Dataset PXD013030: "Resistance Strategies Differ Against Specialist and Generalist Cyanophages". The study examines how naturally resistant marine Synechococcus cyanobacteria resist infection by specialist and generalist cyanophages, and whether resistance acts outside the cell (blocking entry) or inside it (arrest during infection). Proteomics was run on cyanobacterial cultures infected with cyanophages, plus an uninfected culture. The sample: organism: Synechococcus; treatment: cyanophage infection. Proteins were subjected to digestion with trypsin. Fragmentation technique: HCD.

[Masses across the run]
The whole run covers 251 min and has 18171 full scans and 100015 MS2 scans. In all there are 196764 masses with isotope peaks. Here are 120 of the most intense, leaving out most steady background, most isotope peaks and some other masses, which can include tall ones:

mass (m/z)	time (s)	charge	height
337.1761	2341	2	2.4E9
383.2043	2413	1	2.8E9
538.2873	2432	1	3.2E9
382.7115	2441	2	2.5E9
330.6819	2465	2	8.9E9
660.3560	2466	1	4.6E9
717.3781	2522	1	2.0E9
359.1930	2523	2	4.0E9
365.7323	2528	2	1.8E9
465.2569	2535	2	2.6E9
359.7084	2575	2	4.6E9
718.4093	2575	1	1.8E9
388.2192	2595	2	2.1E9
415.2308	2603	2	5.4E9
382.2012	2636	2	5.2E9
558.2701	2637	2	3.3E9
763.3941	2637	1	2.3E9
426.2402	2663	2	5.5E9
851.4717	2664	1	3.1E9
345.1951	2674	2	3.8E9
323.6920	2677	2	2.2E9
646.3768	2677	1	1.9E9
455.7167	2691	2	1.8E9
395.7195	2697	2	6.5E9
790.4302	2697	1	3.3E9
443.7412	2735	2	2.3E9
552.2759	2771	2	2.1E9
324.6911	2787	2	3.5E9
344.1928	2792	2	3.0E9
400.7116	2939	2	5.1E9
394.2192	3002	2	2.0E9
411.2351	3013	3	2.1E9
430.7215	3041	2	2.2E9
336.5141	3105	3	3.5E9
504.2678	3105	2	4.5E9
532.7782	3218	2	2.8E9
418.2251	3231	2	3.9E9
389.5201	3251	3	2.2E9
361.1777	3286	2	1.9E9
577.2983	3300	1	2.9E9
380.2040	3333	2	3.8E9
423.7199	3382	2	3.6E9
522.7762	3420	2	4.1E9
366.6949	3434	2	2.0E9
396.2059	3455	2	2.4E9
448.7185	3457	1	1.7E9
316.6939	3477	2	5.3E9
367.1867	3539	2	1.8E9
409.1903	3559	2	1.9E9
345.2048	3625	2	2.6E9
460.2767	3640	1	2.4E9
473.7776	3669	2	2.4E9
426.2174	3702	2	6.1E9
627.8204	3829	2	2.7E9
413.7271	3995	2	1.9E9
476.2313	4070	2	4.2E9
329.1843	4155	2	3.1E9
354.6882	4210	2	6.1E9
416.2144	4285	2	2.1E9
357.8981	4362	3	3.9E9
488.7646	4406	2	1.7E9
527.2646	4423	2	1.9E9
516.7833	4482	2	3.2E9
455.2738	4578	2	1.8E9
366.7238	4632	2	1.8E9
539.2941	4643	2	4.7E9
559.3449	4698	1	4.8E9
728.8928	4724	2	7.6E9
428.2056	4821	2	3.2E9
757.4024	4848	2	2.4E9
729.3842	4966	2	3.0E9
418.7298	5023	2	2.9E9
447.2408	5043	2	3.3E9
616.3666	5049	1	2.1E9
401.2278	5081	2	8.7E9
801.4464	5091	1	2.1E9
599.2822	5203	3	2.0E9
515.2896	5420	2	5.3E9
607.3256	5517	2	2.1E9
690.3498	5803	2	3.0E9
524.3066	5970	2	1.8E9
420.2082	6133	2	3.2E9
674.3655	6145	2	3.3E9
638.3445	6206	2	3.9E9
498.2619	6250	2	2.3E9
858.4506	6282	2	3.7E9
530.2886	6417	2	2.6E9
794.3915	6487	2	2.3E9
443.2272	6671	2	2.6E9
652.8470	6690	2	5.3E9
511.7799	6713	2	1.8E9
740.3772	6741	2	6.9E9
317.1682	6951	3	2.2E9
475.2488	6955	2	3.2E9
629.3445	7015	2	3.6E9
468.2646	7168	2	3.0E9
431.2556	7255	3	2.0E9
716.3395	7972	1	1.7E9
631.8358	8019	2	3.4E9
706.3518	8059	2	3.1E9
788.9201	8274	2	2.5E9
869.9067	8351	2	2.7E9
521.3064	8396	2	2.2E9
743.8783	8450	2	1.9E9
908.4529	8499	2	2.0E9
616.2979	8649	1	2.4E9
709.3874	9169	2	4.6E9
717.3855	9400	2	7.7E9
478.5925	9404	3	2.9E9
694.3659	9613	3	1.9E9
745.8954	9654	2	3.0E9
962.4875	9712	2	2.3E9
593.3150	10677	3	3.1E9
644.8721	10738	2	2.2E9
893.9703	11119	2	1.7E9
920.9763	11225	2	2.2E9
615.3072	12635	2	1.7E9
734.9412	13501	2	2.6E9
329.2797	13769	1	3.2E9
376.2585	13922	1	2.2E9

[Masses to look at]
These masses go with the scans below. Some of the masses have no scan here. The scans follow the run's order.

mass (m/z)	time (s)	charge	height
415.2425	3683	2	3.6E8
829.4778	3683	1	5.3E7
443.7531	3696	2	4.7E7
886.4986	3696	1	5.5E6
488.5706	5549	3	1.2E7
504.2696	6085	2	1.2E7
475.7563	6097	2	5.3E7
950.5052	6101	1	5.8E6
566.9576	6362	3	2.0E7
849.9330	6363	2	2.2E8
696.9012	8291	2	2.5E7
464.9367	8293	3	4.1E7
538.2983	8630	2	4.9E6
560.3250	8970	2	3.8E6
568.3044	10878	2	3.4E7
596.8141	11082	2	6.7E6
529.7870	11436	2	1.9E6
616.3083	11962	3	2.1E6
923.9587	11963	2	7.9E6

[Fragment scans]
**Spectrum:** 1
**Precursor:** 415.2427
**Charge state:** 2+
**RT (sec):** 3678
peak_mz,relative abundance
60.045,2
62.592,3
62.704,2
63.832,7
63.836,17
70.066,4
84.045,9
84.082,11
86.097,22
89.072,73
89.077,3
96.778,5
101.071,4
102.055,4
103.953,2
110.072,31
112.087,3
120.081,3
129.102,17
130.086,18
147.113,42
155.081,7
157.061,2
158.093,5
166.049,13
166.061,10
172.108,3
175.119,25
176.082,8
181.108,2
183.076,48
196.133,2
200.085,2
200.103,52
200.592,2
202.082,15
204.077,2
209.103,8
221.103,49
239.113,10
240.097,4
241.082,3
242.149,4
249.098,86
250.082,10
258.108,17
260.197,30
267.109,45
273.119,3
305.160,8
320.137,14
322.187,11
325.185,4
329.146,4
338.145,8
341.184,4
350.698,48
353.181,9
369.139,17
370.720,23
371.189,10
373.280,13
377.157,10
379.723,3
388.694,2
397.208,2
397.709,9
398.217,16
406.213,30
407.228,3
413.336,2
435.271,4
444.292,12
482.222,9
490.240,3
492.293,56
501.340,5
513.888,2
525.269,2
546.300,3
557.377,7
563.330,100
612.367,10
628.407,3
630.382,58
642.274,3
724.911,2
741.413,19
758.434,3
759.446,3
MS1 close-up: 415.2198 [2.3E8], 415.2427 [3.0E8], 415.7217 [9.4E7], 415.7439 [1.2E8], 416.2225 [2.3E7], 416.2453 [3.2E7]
Fragment annotation: 630.382 is y5; 200.103 is b2; 183.076 is b2-NH3; 147.113 is y1; 260.197 is y2; 370.720 is y6-H2O^2+; 86.097 is L/I immonium; 741.413 is y6-NH3; 130.086 is y1-NH3; 129.102 is y1-H2O; 373.280 is y3; 84.082 is K-NH3 immonium; 612.367 is y5-H2O; 84.045 is E-H2O immonium; 501.340 is y4; 101.071 is Q immonium; 102.055 is E immonium; 329.146 is b3; 172.108 is a2; 758.434 is y6; 379.723 is y6^2+
Putative peptide: AQEQLLK
ID confidence: confident, 99%
Likely co-fragmented peptide: EHAGLFR [z=2] - 175.119 is y1; 267.109 is b2; 322.187 is y2; 338.145 is b3; 435.271 is y3; 492.293 is y4; 563.330 is y5

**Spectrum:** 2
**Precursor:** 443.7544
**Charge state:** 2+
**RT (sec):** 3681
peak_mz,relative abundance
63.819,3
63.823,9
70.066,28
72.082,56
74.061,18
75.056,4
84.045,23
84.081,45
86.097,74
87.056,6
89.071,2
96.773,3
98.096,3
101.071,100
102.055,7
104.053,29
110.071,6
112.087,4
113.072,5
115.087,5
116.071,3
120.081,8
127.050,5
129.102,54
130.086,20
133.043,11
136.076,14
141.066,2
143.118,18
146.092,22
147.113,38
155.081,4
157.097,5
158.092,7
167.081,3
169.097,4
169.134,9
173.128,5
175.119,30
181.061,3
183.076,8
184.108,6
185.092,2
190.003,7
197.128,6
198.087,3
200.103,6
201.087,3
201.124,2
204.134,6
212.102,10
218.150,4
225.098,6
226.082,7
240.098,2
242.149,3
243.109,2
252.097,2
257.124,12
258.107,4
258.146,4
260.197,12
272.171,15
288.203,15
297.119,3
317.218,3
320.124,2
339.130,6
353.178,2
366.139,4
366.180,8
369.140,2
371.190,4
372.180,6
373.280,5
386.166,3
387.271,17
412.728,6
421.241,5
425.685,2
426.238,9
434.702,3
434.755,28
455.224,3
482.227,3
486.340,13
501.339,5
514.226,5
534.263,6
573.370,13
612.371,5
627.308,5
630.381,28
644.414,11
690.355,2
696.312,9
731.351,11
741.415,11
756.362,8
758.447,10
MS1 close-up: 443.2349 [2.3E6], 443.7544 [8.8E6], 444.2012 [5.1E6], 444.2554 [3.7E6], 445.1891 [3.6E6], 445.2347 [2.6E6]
Against scan 1, the neutral mass is about 57.02 Da heavier. Recurring here: scan 1's y1, y2, y3, y4, y5 and y6. Shifted by that mass: scan 1's b2 to 257.124, b3 to 386.166.
Fragment annotation: 101.071 is a1; 86.097 is L/I immonium; 129.102 is y1-H2O; 84.081 is K-NH3 immonium; 147.113 is y1; 630.381 is y5; 84.045 is E-H2O immonium; 130.086 is y1-NH3; 257.124 is b2; 260.197 is y2; 741.415 is y6-NH3; 758.447 is y6; 102.055 is E immonium; 514.226 is b4; 627.308 is b5; 612.371 is y5-H2O; 501.339 is y4; 373.280 is y3; 371.190 is internal EQL; 386.166 is b3; 240.098 is b2-NH3; 369.140 is b3-NH3
Putative peptide: [Carbamidomethyl]-AQEQLLK
ID confidence: probable, 85%
Runners-up: another sequence or form (unlikely, 15%)

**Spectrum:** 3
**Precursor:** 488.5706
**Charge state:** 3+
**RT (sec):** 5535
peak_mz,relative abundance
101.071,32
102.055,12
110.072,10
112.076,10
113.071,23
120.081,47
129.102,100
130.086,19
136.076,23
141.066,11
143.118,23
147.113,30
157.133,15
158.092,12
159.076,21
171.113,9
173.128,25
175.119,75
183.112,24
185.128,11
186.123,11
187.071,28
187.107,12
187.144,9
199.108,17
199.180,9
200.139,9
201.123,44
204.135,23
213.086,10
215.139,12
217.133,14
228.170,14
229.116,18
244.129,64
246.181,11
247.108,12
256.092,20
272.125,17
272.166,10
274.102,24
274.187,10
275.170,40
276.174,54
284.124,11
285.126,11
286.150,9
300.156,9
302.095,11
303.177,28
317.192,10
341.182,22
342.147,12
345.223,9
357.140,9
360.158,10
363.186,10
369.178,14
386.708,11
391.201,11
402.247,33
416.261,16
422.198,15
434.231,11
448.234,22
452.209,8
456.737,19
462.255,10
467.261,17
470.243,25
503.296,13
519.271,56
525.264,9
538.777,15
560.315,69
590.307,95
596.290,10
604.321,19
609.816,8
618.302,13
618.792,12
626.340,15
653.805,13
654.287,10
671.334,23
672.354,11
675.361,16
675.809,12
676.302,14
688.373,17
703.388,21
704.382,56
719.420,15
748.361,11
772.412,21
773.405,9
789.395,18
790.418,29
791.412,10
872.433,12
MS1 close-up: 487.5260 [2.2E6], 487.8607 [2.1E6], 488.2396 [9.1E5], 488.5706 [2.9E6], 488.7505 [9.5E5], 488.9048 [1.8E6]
Fragment annotation: 175.119 is y1; 201.123 is a2; 402.247 is y3; 101.071 is Q immonium; 136.076 is Y immonium; 229.116 is b2; 789.395 is y6; 626.340 is y5; 618.302 is y10^2+; 675.809 is y11^2+; 872.433 is y7-CH4SO; 158.092 is y1-NH3; 110.072 is H immonium; 274.187 is y2; 525.264 is y8^2+
Putative peptide: LDDALM[Oxidation]YSHQVR
ID confidence: probable, 90%

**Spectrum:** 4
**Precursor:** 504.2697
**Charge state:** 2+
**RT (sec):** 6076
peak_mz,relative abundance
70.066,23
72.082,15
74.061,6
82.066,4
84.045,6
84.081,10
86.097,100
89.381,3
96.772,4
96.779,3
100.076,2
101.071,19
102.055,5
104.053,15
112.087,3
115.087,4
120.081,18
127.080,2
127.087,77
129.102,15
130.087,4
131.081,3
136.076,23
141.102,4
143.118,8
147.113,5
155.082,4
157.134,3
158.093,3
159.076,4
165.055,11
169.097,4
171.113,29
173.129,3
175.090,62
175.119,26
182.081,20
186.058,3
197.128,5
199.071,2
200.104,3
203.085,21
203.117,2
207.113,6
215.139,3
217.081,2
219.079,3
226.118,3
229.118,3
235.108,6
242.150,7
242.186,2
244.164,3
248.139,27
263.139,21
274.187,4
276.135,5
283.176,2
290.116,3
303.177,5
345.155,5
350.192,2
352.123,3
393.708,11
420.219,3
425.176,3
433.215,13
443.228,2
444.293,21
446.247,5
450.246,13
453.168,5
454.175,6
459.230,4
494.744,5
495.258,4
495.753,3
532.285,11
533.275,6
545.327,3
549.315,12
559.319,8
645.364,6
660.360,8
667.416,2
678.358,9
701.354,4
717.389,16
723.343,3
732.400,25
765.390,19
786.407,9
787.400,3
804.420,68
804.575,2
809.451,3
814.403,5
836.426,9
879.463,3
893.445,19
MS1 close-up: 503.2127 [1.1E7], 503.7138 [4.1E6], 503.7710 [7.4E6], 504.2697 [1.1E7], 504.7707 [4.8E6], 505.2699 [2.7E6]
Fragment annotation: 86.097 is L/I immonium; 248.139 is a2; 175.119 is y1; 732.400 is y7; 101.071 is a1; 120.081 is F immonium; 72.082 is V immonium; 433.215 is y4; 532.285 is y5; 645.364 is y6; 345.155 is b3-H2O; 276.135 is b2; 495.258 is precursor-H2O^2+; 158.093 is y1-NH3; 495.753 is precursor-NH3^2+; 879.463 is y8; 112.087 is R-NH3 immonium
Putative peptide: [Carbamidomethyl]-AFSLVGNSR
ID confidence: likely, 75%
Runners-up: another sequence or form (unlikely, 25%)

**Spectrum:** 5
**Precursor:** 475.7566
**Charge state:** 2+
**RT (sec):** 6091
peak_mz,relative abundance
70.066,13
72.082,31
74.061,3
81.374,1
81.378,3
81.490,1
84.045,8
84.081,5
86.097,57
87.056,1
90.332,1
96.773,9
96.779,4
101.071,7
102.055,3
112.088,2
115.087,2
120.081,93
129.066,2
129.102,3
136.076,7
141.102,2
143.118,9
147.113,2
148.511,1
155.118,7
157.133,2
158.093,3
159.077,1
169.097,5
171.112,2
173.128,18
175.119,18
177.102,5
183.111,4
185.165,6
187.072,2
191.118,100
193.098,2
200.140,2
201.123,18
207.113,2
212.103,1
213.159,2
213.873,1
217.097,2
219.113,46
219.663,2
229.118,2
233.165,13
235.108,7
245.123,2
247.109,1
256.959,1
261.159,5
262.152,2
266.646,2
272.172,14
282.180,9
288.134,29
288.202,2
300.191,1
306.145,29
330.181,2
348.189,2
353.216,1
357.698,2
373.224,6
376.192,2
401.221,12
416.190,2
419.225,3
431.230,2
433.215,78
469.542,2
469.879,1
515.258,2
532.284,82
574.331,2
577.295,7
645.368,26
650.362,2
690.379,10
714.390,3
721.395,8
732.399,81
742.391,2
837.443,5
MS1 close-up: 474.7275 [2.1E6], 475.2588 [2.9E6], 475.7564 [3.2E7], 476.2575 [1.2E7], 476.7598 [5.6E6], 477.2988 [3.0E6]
Fragment annotation: 191.118 is a2; 120.081 is F immonium; 532.284 is y5; 732.399 is y7; 433.215 is y4; 86.097 is L/I immonium; 219.113 is b2; 72.082 is V immonium; 288.134 is b3-H2O; 306.145 is b3; 645.368 is y6; 173.128 is internal SL-CO; 175.119 is y1; 201.123 is internal SL; 401.221 is b4-H2O; 282.180 is internal SLV-H2O; 235.108 is internal FS; 185.165 is internal LV-CO; 183.111 is internal SL-H2O; 714.390 is y7-H2O; 419.225 is b4; 158.093 is y1-NH3; 330.181 is internal FSL-H2O; 245.123 is y2-NH3; 213.159 is internal LV; 515.258 is y5-NH3; 266.646 is y5^2+; 207.113 is internal FS-CO; 357.698 is y7-H2O^2+; 376.192 is y3; 416.190 is y4-NH3; 112.088 is R-NH3 immonium; 262.152 is y2; 217.097 is internal FS-H2O; 348.189 is internal FSL; 431.230 is y8-H2O^2+; 300.191 is internal SLV; 87.056 is N immonium
Putative peptide: AFSLVGNSR
ID confidence: confident, 99%

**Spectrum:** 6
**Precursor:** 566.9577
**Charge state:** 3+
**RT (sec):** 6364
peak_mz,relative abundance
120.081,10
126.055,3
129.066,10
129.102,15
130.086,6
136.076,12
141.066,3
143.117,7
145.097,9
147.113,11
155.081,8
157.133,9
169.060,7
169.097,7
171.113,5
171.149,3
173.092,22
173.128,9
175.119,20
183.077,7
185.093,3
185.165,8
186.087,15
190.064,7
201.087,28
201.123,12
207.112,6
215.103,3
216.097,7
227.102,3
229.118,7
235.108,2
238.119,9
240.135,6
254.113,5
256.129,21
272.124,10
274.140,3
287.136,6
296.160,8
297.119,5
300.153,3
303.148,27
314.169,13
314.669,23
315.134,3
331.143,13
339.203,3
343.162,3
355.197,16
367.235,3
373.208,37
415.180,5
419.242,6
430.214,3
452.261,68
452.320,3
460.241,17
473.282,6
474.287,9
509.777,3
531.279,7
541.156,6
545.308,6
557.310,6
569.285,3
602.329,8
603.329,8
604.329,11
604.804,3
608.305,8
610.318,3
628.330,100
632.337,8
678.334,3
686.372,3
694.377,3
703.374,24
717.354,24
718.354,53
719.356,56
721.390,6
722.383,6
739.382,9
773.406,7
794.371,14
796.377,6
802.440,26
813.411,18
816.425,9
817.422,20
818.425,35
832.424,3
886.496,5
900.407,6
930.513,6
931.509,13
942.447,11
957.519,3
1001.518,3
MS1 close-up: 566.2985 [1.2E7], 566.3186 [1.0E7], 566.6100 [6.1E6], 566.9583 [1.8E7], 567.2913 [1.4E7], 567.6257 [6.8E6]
Fragment annotation: 628.330 is y6; 373.208 is b4; 314.669 is y6^2+; 173.092 is b2; 256.129 is b3-H2O; 813.411 is y8; 460.241 is y4; 355.197 is b4-H2O; 129.102 is y1-H2O; 314.169 is internal VVD; 942.447 is y9; 147.113 is y1; 272.124 is internal VDG; 145.097 is a2; 155.081 is b2-H2O; 531.279 is y5; 796.377 is y8-NH3; 130.086 is y1-NH3; 415.180 is internal DGLE; 610.318 is y6-H2O; 300.153 is internal GLE; 274.140 is b3
Putative peptide: ATTVVDGLEGQPASPEK
ID confidence: confident, 99%

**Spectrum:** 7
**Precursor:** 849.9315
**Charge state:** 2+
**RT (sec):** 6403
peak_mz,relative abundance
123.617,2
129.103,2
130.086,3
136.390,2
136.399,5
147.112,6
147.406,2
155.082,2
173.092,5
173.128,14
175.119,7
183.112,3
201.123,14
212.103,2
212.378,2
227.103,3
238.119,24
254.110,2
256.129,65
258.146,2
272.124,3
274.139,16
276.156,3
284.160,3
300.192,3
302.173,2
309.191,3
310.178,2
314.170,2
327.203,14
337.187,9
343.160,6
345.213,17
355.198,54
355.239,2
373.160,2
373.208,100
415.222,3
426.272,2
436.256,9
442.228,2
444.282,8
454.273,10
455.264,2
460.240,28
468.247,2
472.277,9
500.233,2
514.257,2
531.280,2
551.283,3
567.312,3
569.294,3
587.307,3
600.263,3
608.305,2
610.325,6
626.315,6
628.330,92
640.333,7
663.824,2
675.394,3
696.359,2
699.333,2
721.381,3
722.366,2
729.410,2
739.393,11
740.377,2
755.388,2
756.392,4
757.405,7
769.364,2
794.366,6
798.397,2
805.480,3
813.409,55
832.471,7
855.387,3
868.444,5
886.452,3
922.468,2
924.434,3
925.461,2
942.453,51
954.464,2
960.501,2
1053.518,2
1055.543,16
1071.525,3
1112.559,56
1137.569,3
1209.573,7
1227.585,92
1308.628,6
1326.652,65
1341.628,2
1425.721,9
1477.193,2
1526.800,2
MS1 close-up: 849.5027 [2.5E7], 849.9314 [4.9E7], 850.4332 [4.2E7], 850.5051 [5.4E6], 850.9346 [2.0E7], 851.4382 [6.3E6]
Same neutral mass as scan 6, at another charge. Recurring here: that scan's b3, b4, y1, y4, y5, y6, y8 and y9.
Fragment annotation: 373.208 is b4; 628.330 is y6; 1227.585 is y12; 1326.652 is b14; 256.129 is b3-H2O; 1112.559 is y11; 813.409 is y8; 355.198 is b4-H2O; 942.453 is y9; 460.240 is y4; 345.213 is a4; 274.139 is b3; 1055.543 is y10; 173.128 is internal TV-CO; 201.123 is internal TV; 739.393 is b8-H2O; 472.277 is b5; 1425.721 is y14; 444.282 is a5; 757.405 is b8; 1209.573 is y12-H2O; 626.315 is b7-H2O; 147.112 is y1; 1308.628 is b14-H2O; 610.325 is y6-H2O; 173.092 is b2; 868.444 is b9-H2O; 756.392 is y7; 284.160 is internal TTV-H2O; 183.112 is internal TV-H2O; 569.294 is b6-H2O; 300.192 is internal TVV; 924.434 is y9-H2O; 276.156 is y2; 1071.525 is b11; 227.103 is internal PE; 130.086 is y1-NH3; 886.452 is b9; 272.124 is internal VDG; 415.222 is internal TVVD; 587.307 is b6; 1053.518 is b11-H2O; 531.280 is y5; 925.461 is b10-H2O; 258.146 is y2-H2O; 314.170 is internal VVD; 442.228 is y4-H2O; 514.257 is y5-NH3; 729.410 is a8; 155.082 is b2-H2O; 302.173 is internal TTV; 129.103 is y1-H2O; 663.824 is y13^2+
Putative peptide: ATTVVDGLEGQPASPEK
ID confidence: confident, 99%

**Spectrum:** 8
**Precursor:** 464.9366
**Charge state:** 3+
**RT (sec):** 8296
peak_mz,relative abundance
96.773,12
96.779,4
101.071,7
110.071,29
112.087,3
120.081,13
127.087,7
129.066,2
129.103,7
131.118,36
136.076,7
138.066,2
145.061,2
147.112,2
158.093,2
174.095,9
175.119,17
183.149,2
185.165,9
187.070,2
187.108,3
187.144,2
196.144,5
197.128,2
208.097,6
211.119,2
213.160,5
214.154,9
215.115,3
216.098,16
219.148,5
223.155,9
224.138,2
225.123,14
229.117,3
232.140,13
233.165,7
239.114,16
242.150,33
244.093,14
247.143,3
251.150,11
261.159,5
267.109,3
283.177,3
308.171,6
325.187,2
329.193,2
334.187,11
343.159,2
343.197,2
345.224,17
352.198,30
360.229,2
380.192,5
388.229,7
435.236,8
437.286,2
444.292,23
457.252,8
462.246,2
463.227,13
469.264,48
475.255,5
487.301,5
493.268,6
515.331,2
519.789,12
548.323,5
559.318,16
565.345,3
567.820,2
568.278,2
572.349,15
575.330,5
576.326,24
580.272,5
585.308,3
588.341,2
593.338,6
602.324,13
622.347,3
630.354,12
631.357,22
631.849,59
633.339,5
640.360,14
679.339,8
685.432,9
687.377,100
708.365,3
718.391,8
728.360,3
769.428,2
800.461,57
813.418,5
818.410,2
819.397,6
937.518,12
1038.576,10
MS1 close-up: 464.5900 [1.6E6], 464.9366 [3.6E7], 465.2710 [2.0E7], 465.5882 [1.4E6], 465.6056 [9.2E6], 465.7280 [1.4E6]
Fragment annotation: 687.377 is y7; 631.849 is y12-NH3^2+; 800.461 is y8; 469.264 is y9^2+; 242.150 is b2; 352.198 is internal LTH; 110.071 is H immonium; 576.326 is y11^2+; 444.292 is y4; 631.357 is y12-H2O^2+; 175.119 is y1; 345.224 is y3; 239.114 is internal TH; 559.318 is y5; 225.123 is b2-NH3; 640.360 is y12^2+; 244.093 is internal GAD; 232.140 is y2; 519.789 is y10^2+; 937.518 is y9; 630.354 is y6; 251.150 is internal HL; 334.187 is internal LTH-H2O; 1038.576 is y10; 223.155 is internal HL-CO; 185.165 is internal VI-CO; 214.154 is a2; 101.071 is Q immonium; 308.171 is internal HLG; 593.338 is b5; 213.160 is internal VI; 575.330 is b5-H2O; 475.255 is b9^2+; 112.087 is R-NH3 immonium; 565.345 is a5; 215.115 is y2-NH3; 158.093 is y1-NH3; 343.159 is internal GADV; 187.070 is internal AD; 567.820 is y11-NH3^2+; 211.119 is internal TH-CO; 224.138 is b2-H2O; 325.187 is internal QLT-H2O; 129.066 is internal GA; 343.197 is internal QLT
Putative peptide: IQLTHLGADVIGR
ID confidence: confident, 99%
Likely co-fragmented peptide: EHLAEVLDVVNR [z=3] - 267.109 is b2; 380.192 is b3; 388.229 is y3; 487.301 is y4; 580.272 is b5; 602.324 is y5; 679.339 is b6

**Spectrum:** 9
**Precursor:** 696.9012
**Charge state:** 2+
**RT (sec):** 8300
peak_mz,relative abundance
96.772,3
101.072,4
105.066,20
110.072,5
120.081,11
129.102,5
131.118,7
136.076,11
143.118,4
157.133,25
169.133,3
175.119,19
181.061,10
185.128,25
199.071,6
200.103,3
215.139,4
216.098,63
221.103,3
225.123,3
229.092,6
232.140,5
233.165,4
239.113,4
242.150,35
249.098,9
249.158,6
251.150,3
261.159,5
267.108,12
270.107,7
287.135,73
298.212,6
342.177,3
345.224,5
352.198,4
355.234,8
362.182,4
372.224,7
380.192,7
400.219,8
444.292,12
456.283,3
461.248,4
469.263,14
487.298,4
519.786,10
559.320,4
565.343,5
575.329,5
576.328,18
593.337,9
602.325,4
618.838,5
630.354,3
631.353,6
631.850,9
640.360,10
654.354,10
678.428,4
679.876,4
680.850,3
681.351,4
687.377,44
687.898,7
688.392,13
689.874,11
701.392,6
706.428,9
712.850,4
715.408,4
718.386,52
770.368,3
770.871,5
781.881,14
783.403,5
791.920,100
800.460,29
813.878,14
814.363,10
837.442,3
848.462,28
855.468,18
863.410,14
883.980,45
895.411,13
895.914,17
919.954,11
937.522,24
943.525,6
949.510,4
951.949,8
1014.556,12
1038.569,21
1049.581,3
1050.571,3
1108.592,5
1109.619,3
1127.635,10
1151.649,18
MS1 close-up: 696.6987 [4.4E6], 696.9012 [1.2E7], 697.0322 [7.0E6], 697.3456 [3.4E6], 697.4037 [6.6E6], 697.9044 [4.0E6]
Same neutral mass as scan 8, in a different charge state and at about the same time. Shared peaks include that scan's y7, y8, y9, y9^2+, y10, y10^2+, y11^2+ and y12^2+.
Fragment annotation: 687.377 is y7; 242.150 is b2; 800.460 is y8; 937.522 is y9; 1038.569 is y10; 175.119 is y1; 1151.649 is y11; 576.328 is y11^2+; 469.263 is y9^2+; 688.392 is precursor-NH3^2+; 444.292 is y4; 519.786 is y10^2+; 640.360 is y12^2+; 593.337 is b5; 706.428 is b6; 631.850 is y12-NH3^2+; 355.234 is b3; 687.898 is precursor-H2O^2+; 631.353 is y12-H2O^2+; 575.329 is b5-H2O; 110.072 is H immonium; 565.343 is a5; 232.140 is y2; 345.224 is y3; 352.198 is internal LTH; 949.510 is b9; 101.072 is Q immonium; 559.320 is y5; 678.428 is a6; 225.123 is b2-NH3; 630.354 is y6; 456.283 is b4
Putative peptide: IQLTHLGADVIGR
ID confidence: confident, 99%

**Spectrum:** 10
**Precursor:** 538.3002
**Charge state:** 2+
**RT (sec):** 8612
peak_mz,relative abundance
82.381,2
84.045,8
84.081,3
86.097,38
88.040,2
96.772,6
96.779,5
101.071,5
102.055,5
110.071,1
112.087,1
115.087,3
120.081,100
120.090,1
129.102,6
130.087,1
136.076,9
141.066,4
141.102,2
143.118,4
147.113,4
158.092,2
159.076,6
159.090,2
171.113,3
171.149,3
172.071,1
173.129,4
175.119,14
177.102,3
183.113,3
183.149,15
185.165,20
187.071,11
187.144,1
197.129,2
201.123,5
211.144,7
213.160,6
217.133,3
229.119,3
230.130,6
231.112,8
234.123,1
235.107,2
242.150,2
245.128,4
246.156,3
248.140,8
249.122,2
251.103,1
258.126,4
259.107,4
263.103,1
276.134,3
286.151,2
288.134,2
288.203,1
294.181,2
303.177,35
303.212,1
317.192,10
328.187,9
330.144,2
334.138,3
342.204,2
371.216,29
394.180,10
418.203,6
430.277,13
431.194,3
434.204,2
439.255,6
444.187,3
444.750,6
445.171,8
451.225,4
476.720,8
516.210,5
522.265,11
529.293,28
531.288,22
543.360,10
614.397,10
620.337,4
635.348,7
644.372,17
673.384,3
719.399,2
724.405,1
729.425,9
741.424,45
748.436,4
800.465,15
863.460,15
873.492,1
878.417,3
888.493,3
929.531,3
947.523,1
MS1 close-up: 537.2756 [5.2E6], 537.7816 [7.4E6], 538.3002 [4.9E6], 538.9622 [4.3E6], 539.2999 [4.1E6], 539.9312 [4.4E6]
Fragment annotation: 120.081 is F immonium; 86.097 is L/I immonium; 529.293 is precursor-H2O^2+; 800.465 is y8; 175.119 is y1; 430.277 is y4; 614.397 is y6; 317.192 is y3; 543.360 is y5; 729.425 is y7; 445.171 is b4-NH3; 84.045 is Q-NH3 immonium; 248.140 is a2; 101.071 is a1; 516.210 is b5-NH3; 258.126 is b2-H2O; 259.107 is b2-NH3; 246.156 is y2; 276.134 is b2; 444.187 is b4-H2O; 334.138 is internal FAD; 330.144 is b3-NH3; 88.040 is D immonium; 158.092 is y1-NH3; 112.087 is R-NH3 immonium; 947.523 is y9
Putative peptide: QFADALLAAR
ID confidence: confident, 99%

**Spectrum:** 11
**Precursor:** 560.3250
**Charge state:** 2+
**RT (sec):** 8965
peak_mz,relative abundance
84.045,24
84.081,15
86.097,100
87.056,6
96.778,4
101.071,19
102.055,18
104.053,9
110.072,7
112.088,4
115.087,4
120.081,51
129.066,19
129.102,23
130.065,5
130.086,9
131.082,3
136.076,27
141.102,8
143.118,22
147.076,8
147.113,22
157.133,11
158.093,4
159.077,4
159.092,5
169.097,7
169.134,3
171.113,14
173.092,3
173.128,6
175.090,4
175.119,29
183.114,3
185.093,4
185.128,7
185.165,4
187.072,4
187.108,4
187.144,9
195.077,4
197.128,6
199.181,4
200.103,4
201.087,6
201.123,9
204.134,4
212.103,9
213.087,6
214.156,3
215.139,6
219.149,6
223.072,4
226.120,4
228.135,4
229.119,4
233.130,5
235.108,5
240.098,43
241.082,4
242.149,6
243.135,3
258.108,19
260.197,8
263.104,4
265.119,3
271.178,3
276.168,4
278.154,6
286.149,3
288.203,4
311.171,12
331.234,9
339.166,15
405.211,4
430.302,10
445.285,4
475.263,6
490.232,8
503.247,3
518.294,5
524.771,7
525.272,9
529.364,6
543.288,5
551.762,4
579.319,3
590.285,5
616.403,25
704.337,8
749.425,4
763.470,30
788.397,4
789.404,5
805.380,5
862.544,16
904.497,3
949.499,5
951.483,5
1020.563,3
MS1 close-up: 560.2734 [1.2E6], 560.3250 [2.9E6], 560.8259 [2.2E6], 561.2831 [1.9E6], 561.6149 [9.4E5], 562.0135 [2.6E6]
Fragment annotation: 86.097 is L/I immonium; 120.081 is F immonium; 240.098 is b2-H2O; 763.470 is y7; 616.403 is y6; 84.045 is E-H2O immonium; 129.102 is y1-H2O; 143.118 is internal VA-CO; 147.113 is y1; 258.108 is b2; 101.071 is Q immonium; 102.055 is a1; 862.544 is y8; 339.166 is b3-H2O; 84.081 is K-NH3 immonium; 171.113 is internal VA; 157.133 is internal AL-CO; 430.302 is y4; 331.234 is y3; 130.086 is y1-NH3; 260.197 is y2; 185.128 is internal AL; 169.097 is internal SV-H2O; 235.108 is internal FS; 241.082 is b2-NH3; 187.108 is internal SV; 228.135 is internal QV
Putative peptide: EQVFSVVALK
ID confidence: confident, 99%

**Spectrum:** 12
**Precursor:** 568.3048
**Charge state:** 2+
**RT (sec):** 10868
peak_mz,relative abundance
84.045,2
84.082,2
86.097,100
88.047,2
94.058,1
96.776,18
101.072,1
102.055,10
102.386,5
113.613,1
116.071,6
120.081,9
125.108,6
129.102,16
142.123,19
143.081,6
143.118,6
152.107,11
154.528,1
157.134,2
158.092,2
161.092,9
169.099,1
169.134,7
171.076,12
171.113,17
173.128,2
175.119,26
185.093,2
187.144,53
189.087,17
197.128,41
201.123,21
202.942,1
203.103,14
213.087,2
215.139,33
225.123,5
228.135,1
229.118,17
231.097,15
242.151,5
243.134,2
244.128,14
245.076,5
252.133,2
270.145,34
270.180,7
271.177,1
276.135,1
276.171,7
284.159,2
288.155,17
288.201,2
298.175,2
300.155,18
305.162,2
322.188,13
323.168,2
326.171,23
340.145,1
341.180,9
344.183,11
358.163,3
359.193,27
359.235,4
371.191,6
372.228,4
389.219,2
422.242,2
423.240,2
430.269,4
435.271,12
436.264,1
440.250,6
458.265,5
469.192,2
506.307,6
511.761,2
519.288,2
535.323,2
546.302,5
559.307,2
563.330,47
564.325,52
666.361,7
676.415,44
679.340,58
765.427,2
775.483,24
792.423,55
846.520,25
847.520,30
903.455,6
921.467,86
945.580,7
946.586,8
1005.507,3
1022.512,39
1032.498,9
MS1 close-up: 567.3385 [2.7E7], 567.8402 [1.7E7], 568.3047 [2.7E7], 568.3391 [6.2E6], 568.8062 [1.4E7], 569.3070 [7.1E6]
Fragment annotation: 86.097 is L/I immonium; 921.467 is y7; 679.340 is y5; 792.423 is y6; 187.144 is a2; 197.128 is b2-H2O; 1022.512 is y8; 215.139 is b2; 175.119 is y1; 326.171 is b3-H2O; 201.123 is internal LD-CO; 229.118 is internal LD; 231.097 is internal TE; 203.103 is internal TE-CO; 322.188 is y2; 435.271 is y3; 344.183 is b3; 102.055 is E immonium; 120.081 is F immonium; 903.455 is y7-H2O; 546.302 is y4-H2O; 245.076 is internal DE; 225.123 is internal EL-H2O; 358.163 is internal ELD; 213.087 is internal TE-H2O; 158.092 is y1-NH3; 84.045 is E-H2O immonium; 305.162 is y2-NH3; 243.134 is internal EL; 511.761 is y8^2+
Putative peptide: LTELDELFR
ID confidence: confident, 99%
Likely co-fragmented peptide: STVAVLGFALR [z=2] - 189.087 is b2; 288.155 is b3; 288.201 is y2; 359.193 is b4; 506.307 is y4; 563.330 is y5; 676.415 is y6; 775.483 is y7; 846.520 is y8

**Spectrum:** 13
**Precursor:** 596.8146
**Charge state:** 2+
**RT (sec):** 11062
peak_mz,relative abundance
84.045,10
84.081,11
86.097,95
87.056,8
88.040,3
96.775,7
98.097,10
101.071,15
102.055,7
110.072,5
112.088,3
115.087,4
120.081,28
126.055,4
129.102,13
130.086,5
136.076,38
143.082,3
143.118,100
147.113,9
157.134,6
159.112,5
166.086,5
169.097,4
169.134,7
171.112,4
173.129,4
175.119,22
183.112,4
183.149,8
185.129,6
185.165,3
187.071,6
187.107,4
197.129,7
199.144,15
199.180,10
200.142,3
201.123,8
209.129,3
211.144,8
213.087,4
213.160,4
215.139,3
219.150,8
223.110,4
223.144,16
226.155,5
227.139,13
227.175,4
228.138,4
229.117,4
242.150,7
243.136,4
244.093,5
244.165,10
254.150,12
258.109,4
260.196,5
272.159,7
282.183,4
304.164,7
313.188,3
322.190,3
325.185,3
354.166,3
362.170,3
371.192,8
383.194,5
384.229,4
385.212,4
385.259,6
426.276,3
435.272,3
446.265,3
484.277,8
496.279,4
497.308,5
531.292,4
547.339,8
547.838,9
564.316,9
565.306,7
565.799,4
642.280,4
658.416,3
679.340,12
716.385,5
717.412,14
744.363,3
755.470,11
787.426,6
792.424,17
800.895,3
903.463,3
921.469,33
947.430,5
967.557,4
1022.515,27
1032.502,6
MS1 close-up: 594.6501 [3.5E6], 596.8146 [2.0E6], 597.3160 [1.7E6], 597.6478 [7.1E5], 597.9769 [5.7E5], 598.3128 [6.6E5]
Relative to scan 12, the neutral mass is about 57.02 Da heavier. Recurring here: scan 12's y1, y2, y3, y5, y6, y7 and y8. Moved by the same mass: that scan's b2 to 272.159.
Fragment annotation: 143.118 is a1; 86.097 is L/I immonium; 921.469 is y7; 120.081 is F immonium; 1022.515 is y8; 175.119 is y1; 792.424 is y6; 679.340 is y5; 254.150 is b2-H2O; 84.045 is E-H2O immonium; 244.165 is a2; 564.316 is y4; 201.123 is internal LD-CO; 272.159 is b2; 102.055 is E immonium; 383.194 is b3-H2O; 171.112 is b1; 243.136 is internal EL; 496.279 is b4-H2O; 229.117 is internal LD; 88.040 is D immonium; 435.272 is y3; 112.088 is R-NH3 immonium; 903.463 is y7-H2O; 215.139 is internal EL-CO; 322.190 is y2
Putative peptide: [Carbamidomethyl]-LTELDELFR
ID confidence: probable, 85%
Runners-up: another sequence or form (unlikely, 15%)

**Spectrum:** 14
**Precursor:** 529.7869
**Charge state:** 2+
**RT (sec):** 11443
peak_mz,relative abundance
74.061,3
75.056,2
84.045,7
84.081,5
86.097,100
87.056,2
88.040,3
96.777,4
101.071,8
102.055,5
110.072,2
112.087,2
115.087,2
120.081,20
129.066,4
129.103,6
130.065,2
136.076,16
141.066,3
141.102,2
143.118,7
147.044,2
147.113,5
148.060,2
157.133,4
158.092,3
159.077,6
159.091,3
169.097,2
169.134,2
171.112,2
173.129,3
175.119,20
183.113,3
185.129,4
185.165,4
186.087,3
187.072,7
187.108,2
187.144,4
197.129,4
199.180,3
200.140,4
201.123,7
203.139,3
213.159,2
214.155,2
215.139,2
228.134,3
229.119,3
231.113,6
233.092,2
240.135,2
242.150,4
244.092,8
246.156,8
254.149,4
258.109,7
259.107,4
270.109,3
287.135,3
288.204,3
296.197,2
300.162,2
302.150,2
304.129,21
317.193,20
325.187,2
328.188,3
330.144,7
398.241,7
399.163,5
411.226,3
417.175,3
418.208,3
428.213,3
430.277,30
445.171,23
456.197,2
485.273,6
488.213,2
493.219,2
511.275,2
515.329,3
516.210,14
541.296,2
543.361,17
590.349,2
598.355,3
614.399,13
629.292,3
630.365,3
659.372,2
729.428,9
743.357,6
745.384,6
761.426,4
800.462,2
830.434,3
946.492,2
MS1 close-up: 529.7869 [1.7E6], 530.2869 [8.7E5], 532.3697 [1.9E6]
Compared with scan 10, the neutral mass is about 17.03 Da lighter. Shared peaks include that scan's y1, y2, y3, y4, y5, y6, y7 and y8. Shifted by that mass: that scan's b2 to 259.107.
Fragment annotation: 86.097 is L/I immonium; 430.277 is y4; 445.171 is b4; 175.119 is y1; 317.193 is y3; 120.081 is F immonium; 543.361 is y5; 516.210 is b5; 614.399 is y6; 729.428 is y7; 246.156 is y2; 101.071 is Q immonium; 84.045 is a1; 187.072 is internal AD; 258.109 is internal ADA; 330.144 is b3; 231.113 is a2; 159.077 is internal AD-CO; 185.129 is internal AL; 259.107 is b2; 157.133 is internal AL-CO; 158.092 is y1-NH3; 88.040 is D immonium; 417.175 is a4; 629.292 is b6; 112.087 is R-NH3 immonium; 800.462 is y8; 302.150 is a3; 488.213 is a5
Putative peptide: [Gln->pyro-Glu]-QFADALLAAR
ID confidence: confident, 99%

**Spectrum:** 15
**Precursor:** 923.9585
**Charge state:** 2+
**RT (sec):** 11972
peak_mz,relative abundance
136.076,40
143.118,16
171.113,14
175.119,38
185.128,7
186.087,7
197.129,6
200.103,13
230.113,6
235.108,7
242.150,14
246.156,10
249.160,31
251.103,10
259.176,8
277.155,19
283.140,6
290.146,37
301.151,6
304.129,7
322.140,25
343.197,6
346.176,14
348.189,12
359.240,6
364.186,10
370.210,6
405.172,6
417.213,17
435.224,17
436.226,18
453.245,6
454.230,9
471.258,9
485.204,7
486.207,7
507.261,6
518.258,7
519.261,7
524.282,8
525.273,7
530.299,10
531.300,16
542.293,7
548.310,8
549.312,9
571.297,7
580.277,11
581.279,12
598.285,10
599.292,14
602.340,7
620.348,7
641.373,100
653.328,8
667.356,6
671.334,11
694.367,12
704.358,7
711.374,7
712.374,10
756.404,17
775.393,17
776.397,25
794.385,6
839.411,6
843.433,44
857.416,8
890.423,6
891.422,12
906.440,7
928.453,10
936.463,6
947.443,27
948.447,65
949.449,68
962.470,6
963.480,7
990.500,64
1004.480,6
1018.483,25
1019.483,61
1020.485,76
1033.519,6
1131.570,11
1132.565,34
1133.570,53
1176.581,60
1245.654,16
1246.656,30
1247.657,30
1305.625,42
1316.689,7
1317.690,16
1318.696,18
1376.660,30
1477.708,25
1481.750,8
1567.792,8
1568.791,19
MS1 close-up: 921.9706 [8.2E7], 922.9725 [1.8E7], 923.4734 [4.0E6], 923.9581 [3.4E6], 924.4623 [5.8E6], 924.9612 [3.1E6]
Fragment annotation: 641.373 is y6; 990.500 is y9; 1176.581 is y10; 843.433 is y8; 1305.625 is y11; 175.119 is y1; 1376.660 is y12; 1477.708 is y13; 756.404 is y7; 143.118 is a2; 171.113 is b2; 242.150 is b3; 580.277 is y10-NH3^2+; 671.334 is b7; 246.156 is y2; 454.230 is b5-NH3; 471.258 is b5; 857.416 is b8; 653.328 is b7-H2O; 524.282 is b6-H2O; 525.273 is b6-NH3; 542.293 is b6; 359.240 is y3; 301.151 is internal AQT; 839.411 is b8-H2O; 1004.480 is b9; 370.210 is b4; 453.245 is b5-H2O; 283.140 is internal PAN; 794.385 is y14-H2O^2+
Putative peptide: GLAQTAEWFSDPANLAR
ID confidence: confident, 99%

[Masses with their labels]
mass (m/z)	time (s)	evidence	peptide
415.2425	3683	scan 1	AQEQLLK
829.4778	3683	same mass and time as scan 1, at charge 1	AQEQLLK
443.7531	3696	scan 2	[Carbamidomethyl]-AQEQLLK
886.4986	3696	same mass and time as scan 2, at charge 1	[Carbamidomethyl]-AQEQLLK
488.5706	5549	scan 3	LDDALM[Oxidation]YSHQVR
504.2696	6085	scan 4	[Carbamidomethyl]-AFSLVGNSR (uncertain)
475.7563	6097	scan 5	AFSLVGNSR
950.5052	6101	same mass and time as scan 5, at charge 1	AFSLVGNSR
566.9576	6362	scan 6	ATTVVDGLEGQPASPEK
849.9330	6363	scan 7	ATTVVDGLEGQPASPEK
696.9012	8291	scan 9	IQLTHLGADVIGR
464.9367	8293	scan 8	IQLTHLGADVIGR
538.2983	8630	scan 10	QFADALLAAR
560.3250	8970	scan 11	EQVFSVVALK
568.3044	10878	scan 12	LTELDELFR
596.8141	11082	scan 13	[Carbamidomethyl]-LTELDELFR
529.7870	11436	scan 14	[Gln->pyro-Glu]-QFADALLAAR
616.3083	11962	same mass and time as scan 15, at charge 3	GLAQTAEWFSDPANLAR
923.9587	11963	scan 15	GLAQTAEWFSDPANLAR